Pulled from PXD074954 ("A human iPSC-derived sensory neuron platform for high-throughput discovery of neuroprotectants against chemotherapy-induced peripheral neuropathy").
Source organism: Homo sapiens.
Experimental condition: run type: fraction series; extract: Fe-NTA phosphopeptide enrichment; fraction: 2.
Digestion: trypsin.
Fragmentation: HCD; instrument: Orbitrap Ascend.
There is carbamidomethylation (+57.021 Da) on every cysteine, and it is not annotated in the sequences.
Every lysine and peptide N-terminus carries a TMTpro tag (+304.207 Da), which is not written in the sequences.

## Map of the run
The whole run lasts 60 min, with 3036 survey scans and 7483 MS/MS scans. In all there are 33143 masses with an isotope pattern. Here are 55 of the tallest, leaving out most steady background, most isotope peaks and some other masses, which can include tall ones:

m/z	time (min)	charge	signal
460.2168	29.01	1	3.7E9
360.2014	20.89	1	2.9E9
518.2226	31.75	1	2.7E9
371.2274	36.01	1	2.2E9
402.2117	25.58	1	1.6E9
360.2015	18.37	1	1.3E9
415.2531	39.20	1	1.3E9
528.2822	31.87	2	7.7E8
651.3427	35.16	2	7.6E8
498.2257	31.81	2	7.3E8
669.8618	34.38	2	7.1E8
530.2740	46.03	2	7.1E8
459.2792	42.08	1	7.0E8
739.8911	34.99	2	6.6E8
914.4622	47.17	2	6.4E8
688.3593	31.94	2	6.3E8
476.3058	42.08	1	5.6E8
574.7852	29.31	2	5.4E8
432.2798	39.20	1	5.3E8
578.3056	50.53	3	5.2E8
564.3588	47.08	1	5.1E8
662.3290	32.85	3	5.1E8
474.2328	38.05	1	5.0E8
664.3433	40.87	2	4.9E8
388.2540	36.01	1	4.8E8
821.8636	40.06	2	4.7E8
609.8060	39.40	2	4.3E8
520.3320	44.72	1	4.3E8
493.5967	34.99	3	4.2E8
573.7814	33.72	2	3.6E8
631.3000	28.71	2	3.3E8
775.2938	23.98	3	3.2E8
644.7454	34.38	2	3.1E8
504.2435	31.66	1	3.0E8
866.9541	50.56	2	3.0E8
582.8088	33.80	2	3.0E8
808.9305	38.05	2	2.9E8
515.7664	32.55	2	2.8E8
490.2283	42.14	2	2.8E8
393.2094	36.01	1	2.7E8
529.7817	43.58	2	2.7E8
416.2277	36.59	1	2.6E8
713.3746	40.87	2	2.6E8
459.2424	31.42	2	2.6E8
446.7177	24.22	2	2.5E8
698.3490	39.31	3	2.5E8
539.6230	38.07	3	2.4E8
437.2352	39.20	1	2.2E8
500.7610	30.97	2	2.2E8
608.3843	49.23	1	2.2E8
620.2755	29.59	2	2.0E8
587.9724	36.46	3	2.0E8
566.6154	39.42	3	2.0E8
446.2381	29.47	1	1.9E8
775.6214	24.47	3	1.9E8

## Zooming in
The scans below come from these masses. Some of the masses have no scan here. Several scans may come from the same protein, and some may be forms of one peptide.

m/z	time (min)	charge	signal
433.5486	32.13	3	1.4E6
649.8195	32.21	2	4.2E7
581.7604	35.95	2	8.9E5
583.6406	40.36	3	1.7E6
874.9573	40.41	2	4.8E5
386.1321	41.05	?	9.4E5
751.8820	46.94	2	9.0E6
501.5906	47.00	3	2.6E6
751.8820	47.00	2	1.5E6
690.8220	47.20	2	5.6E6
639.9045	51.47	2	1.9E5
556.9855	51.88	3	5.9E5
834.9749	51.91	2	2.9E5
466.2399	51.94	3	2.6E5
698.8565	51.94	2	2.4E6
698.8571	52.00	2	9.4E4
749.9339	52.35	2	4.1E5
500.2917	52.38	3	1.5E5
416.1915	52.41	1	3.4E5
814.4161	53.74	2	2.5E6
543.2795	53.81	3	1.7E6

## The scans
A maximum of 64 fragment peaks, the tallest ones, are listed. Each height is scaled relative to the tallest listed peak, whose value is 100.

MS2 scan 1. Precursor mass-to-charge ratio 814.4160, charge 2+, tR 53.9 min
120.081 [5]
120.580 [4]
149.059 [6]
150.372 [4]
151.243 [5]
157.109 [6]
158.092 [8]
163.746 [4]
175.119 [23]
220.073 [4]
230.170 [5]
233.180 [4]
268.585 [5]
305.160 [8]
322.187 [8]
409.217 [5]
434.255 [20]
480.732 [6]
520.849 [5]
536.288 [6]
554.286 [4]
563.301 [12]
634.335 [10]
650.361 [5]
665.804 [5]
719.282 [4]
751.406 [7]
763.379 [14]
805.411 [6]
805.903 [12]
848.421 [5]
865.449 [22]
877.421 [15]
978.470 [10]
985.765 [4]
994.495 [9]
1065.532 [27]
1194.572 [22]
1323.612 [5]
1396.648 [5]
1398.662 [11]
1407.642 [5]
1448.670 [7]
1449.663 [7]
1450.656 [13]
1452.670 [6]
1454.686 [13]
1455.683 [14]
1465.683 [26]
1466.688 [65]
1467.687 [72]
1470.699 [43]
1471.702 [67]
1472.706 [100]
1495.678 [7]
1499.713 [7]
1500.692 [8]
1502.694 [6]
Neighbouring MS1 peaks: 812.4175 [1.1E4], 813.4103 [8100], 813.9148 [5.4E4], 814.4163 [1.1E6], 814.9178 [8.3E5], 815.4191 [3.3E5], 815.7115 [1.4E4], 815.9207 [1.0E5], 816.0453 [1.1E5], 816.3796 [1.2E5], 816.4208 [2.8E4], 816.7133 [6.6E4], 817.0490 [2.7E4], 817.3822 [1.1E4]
Top candidate: EEAENTLQSFR
Confidence: 0.99
Fragment assignments:
120.081  immonium F
157.109  y1-H2O
158.092  y1-NH3
175.119  y1
305.160  y2-NH3
322.187  y2
409.217  y3
434.255  b1
563.301  b2
634.335  b3
650.361  y5
751.406  y6
763.379  b4
805.411  parent-H2O^2+
805.903  parent-NH3^2+
848.421  y7-NH3
865.449  y7
877.421  b5
978.470  b6
994.495  y8
1065.532  y9
1194.572  y10

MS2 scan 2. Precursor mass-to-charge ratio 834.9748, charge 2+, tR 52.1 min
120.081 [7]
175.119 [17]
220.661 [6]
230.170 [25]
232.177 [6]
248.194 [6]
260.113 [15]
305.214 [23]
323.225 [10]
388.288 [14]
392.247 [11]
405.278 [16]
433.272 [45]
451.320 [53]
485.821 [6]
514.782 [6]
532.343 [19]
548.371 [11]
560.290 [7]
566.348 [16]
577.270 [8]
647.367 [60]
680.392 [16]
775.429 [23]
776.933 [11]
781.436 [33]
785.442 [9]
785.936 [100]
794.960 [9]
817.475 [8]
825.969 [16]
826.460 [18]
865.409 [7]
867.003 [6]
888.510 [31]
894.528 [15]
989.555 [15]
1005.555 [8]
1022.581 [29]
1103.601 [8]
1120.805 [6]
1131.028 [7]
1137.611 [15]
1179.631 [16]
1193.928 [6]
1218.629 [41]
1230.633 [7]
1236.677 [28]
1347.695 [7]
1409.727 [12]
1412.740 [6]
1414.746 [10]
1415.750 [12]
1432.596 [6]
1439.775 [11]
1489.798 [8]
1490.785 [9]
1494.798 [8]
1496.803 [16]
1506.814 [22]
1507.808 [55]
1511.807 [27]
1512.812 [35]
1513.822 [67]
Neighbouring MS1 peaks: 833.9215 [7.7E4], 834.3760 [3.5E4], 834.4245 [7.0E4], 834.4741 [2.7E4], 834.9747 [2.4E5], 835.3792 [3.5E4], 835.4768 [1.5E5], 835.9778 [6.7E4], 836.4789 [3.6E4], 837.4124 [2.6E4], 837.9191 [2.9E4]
Top candidate: QVDQLTNDK
Confidence: 0.99
Fragment assignments:
305.214  intact tag
405.278  a1
433.272  b1
451.320  y1
532.343  b2
566.348  y2
647.367  b3
680.392  y3
775.429  b4
781.436  y4
825.969  parent-H2O^2+
826.460  parent-NH3^2+
888.510  b5
894.528  y5
989.555  b6
1005.555  y6-NH3
1022.581  y6
1103.601  b7
1137.611  y7
1218.629  b8
1236.677  y8

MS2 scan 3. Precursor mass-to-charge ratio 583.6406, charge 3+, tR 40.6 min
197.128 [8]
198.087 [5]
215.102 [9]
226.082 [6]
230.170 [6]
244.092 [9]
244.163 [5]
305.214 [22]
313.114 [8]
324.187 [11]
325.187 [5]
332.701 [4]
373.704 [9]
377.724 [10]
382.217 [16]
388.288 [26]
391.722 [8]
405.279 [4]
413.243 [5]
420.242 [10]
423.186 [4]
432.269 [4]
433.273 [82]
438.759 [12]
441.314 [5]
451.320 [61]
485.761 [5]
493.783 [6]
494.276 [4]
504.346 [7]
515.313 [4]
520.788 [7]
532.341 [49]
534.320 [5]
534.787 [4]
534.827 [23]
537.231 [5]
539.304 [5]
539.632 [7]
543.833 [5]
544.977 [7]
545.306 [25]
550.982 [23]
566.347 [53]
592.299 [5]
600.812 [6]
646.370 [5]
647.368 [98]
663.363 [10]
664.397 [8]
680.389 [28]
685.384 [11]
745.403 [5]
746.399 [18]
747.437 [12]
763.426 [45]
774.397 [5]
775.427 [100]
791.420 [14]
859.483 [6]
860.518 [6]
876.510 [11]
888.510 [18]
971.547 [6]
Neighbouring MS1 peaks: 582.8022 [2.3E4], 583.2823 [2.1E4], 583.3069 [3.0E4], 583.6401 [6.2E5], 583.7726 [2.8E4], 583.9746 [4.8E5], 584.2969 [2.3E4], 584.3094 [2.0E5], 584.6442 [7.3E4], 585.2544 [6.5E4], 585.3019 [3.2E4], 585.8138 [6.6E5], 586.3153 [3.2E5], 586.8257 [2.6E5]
Relative to scan 2, the neutral mass is about 79.96 Da heavier. The peaks in common include scan 2's b1, b2, b3, b4, b5, y1, y2 and y3.
Top candidate: QVDQLT[+79.9663]NDK
Confidence: 0.99
Fragment assignments:
215.102  int(VD)
244.092  int(DQ)
305.214  intact tag
382.217  y4-H3PO4^2+
405.279  a1
433.273  b1
438.759  y5-H3PO4^2+
451.320  y1
504.346  a2
515.313  b2-NH3
532.341  b2
550.982  parent-H3PO4^3+
566.347  y2
647.368  b3
663.363  y3-NH3
680.389  y3
747.437  a4
763.426  y4-H3PO4
775.427  b4
860.518  a5
876.510  y5-H3PO4
888.510  b5
971.547  b6-H3PO4

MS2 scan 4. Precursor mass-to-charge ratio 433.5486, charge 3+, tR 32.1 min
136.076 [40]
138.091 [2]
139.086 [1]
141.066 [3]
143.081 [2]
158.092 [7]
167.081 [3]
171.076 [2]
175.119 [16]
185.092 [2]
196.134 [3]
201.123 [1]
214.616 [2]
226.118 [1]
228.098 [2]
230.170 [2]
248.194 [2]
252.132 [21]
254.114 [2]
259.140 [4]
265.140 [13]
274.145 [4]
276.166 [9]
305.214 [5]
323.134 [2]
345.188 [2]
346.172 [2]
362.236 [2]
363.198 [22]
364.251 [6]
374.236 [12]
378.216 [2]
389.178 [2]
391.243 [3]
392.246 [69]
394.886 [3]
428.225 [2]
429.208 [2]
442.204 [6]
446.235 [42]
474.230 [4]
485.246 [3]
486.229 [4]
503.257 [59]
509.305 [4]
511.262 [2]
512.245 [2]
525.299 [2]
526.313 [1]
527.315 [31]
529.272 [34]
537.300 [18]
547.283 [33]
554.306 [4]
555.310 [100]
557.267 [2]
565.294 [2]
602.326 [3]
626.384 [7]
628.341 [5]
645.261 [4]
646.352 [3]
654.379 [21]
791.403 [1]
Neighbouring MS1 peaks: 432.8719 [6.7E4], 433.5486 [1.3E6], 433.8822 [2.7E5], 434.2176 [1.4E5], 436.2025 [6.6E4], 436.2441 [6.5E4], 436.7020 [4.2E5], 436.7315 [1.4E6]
Top candidate: SYVTT[+79.9663]STR
Confidence: 0.98
Fragment assignments:
136.076  immonium Y
158.092  y1-NH3
175.119  y1
201.123  int(VT)
259.140  y2-NH3
274.145  y5-H3PO4^2+
276.166  y2
305.214  intact tag
323.134  y5^2+
345.188  y3-H2O
346.172  y3-NH3
363.198  y3
364.251  a1
392.246  b1
446.235  y4-H3PO4
527.315  a2
537.300  b2-H2O
547.283  y5-H3PO4
555.310  b2
626.384  a3
645.261  y5
646.352  y6-H3PO4
654.379  b3

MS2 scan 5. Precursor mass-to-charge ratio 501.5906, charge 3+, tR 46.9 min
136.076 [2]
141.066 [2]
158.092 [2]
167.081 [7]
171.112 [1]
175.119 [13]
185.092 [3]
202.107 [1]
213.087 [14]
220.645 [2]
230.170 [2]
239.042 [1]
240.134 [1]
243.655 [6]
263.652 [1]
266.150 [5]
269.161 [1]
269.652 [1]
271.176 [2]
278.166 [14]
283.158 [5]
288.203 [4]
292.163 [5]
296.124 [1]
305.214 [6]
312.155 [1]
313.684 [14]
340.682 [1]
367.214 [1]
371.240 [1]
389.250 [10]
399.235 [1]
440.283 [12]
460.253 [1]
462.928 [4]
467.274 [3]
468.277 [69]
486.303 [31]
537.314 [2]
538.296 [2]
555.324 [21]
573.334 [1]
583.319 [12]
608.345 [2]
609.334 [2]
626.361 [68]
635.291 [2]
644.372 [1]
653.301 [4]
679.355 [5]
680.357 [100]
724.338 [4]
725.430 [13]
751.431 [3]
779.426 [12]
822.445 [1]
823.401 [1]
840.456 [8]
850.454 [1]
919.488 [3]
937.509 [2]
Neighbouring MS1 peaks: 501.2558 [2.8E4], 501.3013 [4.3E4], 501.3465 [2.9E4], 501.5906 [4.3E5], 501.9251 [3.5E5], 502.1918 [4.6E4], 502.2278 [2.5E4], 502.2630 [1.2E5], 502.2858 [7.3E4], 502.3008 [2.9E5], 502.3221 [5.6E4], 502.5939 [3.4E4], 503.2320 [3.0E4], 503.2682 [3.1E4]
Top candidate: YPDVAS[+79.9663]PTLR
Confidence: 0.99
Fragment assignments:
136.076  immonium Y
158.092  y1-NH3
171.112  int(VA)
175.119  y1
185.092  int(PD-CO)
213.087  int(PD)
239.042  int(AS[+79.9663])
243.655  y4^2+
271.176  y2-NH3
278.166  y5-H3PO4^2+
288.203  y2
305.214  intact tag
312.155  int(PDV)
313.684  y6-H3PO4^2+
371.240  y3-H2O
389.250  y3
440.283  a1
468.277  b1
486.303  y4
555.324  y5-H3PO4
626.361  y6-H3PO4
635.291  y5-H2O
653.301  y5
680.357  b3
724.338  y6
725.430  y7-H3PO4
751.431  a4
779.426  b4
823.401  y7
840.456  y8-H3PO4
850.454  b5
919.488  b6-H3PO4
937.509  y9-H3PO4

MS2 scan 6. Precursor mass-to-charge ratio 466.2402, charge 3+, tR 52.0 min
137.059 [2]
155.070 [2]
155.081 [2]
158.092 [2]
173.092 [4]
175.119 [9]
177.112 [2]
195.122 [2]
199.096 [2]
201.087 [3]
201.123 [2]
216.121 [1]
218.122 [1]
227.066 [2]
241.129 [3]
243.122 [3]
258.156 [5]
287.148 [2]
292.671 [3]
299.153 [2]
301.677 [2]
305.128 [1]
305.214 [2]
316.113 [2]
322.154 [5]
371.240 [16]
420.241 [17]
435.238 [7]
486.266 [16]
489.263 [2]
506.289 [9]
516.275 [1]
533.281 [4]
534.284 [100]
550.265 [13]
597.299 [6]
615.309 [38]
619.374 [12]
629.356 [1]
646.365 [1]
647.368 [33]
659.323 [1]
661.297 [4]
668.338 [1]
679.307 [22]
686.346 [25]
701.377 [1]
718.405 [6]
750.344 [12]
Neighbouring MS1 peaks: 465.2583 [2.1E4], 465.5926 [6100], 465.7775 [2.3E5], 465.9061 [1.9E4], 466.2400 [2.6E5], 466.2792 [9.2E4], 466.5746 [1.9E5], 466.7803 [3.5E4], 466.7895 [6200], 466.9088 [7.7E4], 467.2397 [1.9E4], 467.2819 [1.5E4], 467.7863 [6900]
Top candidate: DNLAEDIM[+15.9949]R
Confidence: 0.99
Fragment assignments:
158.092  y1-NH3
173.092  int(AE-CO)
175.119  y1
201.087  int(AE)
218.122  y3^2+
258.156  y2-CH4SO
305.128  y2-NH3
305.214  intact tag
316.113  int(AED)
322.154  y2
371.240  y3-CH4SO
420.241  b1
435.238  y3
486.266  y4-CH4SO
506.289  a2
516.275  b2-H2O
534.284  b2
550.265  y4
615.309  y5-CH4SO
619.374  a3
629.356  b3-H2O
647.368  b3
661.297  y5-H2O
679.307  y5
686.346  y6-CH4SO
701.377  b4-NH3
718.405  b4
750.344  y6

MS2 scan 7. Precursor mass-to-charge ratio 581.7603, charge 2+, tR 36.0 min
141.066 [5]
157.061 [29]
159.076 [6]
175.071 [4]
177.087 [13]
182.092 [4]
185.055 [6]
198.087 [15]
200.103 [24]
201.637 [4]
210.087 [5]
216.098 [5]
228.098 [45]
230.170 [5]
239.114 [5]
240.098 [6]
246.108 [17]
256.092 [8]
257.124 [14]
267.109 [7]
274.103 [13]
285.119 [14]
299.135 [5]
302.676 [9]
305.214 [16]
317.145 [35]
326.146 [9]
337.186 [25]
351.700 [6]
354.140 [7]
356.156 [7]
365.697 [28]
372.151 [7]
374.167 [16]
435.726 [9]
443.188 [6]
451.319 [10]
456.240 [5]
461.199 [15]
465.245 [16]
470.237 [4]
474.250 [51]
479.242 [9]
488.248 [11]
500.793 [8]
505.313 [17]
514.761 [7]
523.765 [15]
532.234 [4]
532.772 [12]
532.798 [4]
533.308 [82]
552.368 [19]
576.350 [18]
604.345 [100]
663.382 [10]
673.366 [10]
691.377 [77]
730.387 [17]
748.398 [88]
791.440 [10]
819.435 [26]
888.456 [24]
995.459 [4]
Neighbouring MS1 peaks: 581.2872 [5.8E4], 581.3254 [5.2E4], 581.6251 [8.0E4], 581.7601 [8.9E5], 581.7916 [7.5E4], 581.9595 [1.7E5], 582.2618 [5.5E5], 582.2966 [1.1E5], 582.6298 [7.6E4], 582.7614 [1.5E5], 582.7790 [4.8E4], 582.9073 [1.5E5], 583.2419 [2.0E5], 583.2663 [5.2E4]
Top candidate: PMASGAS[+79.9663]SA
Confidence: 0.80
Not ruled out: PMASGASS[+79.9663]A (prob. 0.20)
These differ only in where the modification sits.
Fragment assignments for the leading candidate:
159.076  y2-H2O
177.087  y2
198.087  int(ASG-H2O)
216.098  int(ASG)
246.108  y3-H3PO4
305.214  intact tag
317.145  y4-H3PO4
374.167  y5-H3PO4
461.199  y6-H3PO4
505.313  a2
532.234  y7-H3PO4
532.772  parent-H3PO4^2+
533.308  b2
576.350  a3
604.345  b3
663.382  a4
673.366  b4-H2O
691.377  b4
730.387  b5-H2O
748.398  b5
791.440  a6
819.435  b6
888.456  b7-H3PO4

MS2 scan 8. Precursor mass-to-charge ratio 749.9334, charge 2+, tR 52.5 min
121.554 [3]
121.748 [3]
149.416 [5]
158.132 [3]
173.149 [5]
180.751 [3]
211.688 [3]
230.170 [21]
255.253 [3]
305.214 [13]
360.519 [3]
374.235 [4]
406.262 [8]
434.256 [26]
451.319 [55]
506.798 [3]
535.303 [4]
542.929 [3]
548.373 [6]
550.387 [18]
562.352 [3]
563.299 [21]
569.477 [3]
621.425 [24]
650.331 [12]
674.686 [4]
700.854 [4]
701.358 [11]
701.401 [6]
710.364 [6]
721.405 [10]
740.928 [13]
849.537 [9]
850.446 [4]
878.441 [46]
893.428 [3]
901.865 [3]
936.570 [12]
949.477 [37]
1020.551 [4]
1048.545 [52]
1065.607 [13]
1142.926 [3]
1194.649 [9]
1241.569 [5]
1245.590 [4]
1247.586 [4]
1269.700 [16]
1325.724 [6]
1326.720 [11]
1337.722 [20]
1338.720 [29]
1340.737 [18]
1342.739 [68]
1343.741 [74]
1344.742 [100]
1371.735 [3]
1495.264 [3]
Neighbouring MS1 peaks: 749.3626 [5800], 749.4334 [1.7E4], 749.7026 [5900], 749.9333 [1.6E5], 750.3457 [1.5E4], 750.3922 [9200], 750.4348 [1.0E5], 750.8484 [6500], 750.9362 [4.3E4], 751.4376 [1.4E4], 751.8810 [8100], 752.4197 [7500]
Top candidate: EESVEAVK
Confidence: 0.99
Fragment assignments:
305.214  intact tag
406.262  a1
434.256  b1
451.319  y1
535.303  a2
550.387  y2
563.299  b2
621.425  y3
650.331  b3
740.928  parent-H2O^2+
849.537  y5
850.446  a5
878.441  b5
936.570  y6
949.477  b6
1020.551  a7
1048.545  b7
1065.607  y7

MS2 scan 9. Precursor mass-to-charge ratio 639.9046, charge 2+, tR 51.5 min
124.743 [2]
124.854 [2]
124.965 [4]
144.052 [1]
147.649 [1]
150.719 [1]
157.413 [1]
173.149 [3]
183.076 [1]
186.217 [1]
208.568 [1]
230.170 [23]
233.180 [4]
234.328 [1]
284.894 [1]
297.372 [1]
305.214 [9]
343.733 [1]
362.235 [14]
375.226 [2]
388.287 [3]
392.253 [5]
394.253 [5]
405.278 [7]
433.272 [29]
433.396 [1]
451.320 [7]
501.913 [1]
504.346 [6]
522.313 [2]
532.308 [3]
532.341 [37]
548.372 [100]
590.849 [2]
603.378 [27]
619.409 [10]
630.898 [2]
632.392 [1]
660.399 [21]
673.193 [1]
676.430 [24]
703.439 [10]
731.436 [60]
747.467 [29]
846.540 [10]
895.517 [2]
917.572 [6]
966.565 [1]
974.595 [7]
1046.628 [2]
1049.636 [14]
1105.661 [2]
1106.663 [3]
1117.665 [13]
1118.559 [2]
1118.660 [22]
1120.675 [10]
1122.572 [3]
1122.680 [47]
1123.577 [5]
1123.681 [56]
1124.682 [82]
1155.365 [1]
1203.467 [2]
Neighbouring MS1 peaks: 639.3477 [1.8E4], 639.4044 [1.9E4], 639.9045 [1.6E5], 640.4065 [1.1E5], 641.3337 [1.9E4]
Top candidate: GAVAGAPK
Confidence: 0.99
Fragment assignments:
305.214  intact tag
362.235  b1
405.278  a2
433.272  b2
451.320  y1
504.346  a3
532.341  b3
548.372  y2
603.378  b4
619.409  y3
630.898  parent-H2O^2+
660.399  b5
676.430  y4
703.439  a6
731.436  b6
747.467  y5
846.540  y6
917.572  y7

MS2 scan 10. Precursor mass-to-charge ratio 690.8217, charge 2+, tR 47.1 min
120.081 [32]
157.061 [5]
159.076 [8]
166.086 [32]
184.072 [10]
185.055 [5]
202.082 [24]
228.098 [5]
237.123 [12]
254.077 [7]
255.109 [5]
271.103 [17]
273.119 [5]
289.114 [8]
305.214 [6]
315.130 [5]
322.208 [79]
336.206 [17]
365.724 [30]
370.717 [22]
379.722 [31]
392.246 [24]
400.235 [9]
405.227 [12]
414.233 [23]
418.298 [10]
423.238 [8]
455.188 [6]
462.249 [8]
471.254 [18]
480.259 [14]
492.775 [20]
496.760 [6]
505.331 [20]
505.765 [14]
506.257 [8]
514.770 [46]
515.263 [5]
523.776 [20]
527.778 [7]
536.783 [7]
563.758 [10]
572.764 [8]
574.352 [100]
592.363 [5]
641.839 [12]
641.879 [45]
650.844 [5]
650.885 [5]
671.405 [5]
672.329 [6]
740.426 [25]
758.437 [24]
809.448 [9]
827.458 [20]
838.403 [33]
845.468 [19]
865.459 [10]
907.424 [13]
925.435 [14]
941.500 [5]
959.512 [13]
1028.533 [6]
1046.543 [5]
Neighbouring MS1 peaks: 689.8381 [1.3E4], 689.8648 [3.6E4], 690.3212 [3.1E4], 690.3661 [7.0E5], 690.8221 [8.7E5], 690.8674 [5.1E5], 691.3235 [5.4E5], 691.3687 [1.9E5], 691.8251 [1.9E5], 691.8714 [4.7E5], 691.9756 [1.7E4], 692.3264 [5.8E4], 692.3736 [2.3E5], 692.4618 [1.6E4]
Top candidate: SLS[+79.9663]PSSNSAF
Confidence: 0.99
Fragment assignments:
120.081  immonium F
166.086  y1
237.123  y2
255.109  int(NSA-H2O)
271.103  int(SSN-H2O)
273.119  int(NSA)
289.114  int(SSN)
305.214  intact tag
392.246  b1
505.331  b2
574.352  b3-H3PO4
641.839  parent-H3PO4^2+
671.405  b4-H3PO4
672.329  b3
758.437  b5-H3PO4
838.403  b5-H2O
845.468  b6-H3PO4
925.435  b6-H2O
959.512  b7-H3PO4
1046.543  b8-H3PO4

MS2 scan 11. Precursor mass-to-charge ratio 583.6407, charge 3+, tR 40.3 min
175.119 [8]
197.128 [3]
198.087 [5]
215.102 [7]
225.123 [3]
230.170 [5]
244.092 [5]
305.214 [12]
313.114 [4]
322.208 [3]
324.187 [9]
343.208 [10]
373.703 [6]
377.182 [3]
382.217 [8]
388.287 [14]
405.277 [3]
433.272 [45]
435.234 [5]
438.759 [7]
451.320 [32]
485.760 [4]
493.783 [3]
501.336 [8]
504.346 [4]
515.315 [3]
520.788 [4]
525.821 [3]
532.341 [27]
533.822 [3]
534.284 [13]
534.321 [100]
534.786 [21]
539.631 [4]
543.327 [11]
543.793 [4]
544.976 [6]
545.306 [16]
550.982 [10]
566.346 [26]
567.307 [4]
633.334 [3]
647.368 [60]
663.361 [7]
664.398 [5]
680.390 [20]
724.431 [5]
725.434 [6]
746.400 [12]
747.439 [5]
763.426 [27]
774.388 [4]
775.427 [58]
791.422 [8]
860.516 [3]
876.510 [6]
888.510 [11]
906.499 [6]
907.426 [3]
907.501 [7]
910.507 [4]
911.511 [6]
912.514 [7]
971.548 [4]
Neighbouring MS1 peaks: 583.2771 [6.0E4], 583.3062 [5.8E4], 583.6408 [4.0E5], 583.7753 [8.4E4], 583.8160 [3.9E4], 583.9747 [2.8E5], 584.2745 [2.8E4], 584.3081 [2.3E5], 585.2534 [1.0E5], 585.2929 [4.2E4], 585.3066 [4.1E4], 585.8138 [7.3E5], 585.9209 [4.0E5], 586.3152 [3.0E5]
Same precursor as scan 3 and at about the same time. Shared peaks include that scan's b1, b2, b3, b4, b5, y1, y2 and y3.
Top candidate: QVDQLT[+79.9663]NDK
Confidence: 0.99
Fragment assignments:
215.102  int(VD)
244.092  int(DQ)
305.214  intact tag
382.217  y4-H3PO4^2+
405.277  a1
433.272  b1
438.759  y5-H3PO4^2+
451.320  y1
504.346  a2
515.315  b2-NH3
532.341  b2
550.982  parent-H3PO4^3+
566.346  y2
647.368  b3
663.361  y3-NH3
680.390  y3
763.426  y4-H3PO4
775.427  b4
860.516  a5
876.510  y5-H3PO4
888.510  b5
971.548  b6-H3PO4

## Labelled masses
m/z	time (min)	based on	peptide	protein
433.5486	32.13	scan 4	SYVTT[+79.9663]STR	VIM
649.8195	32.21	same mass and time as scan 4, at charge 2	SYVTT[+79.9663]STR	VIM
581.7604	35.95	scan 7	PMASGAS[+79.9663]SA (site uncertain)	SLC44A1
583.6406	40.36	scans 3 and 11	QVDQLT[+79.9663]NDK	VIM
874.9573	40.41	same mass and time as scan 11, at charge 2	QVDQLT[+79.9663]NDK	VIM
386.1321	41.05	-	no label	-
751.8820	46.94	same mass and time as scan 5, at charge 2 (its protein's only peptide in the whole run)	YPDVAS[+79.9663]PTLR	NAV2 (rests on one peptide)
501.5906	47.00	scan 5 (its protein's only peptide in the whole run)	YPDVAS[+79.9663]PTLR	NAV2 (rests on one peptide)
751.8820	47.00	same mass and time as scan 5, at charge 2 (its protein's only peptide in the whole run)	YPDVAS[+79.9663]PTLR	NAV2 (rests on one peptide)
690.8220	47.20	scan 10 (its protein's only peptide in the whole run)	SLS[+79.9663]PSSNSAF	JCAD (rests on one peptide)
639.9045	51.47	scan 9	GAVAGAPK	NES
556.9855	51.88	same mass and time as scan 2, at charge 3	QVDQLTNDK	VIM
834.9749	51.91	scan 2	QVDQLTNDK	VIM
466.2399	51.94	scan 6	DNLAEDIM[+15.9949]R	VIM
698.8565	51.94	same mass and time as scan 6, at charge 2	DNLAEDIM[+15.9949]R	VIM
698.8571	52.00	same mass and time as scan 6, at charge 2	DNLAEDIM[+15.9949]R	VIM
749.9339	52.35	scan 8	EESVEAVK	NES
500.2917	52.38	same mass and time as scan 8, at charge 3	EESVEAVK	NES
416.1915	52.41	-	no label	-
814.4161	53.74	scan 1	EEAENTLQSFR	VIM
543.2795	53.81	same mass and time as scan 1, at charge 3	EEAENTLQSFR	VIM

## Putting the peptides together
- Scans 1, 2, 3, 4, 6 and 11: 4 peptides of Vimentin (VIM, P08670). These scans cover residues 29-36, 160-168, 176-184 and 197-207 of its 466 residues.
- Scans 8 and 9: 2 peptides of Nestin (NES, P48681). These scans cover residues 812-819 and 1475-1482 of its 1621 residues.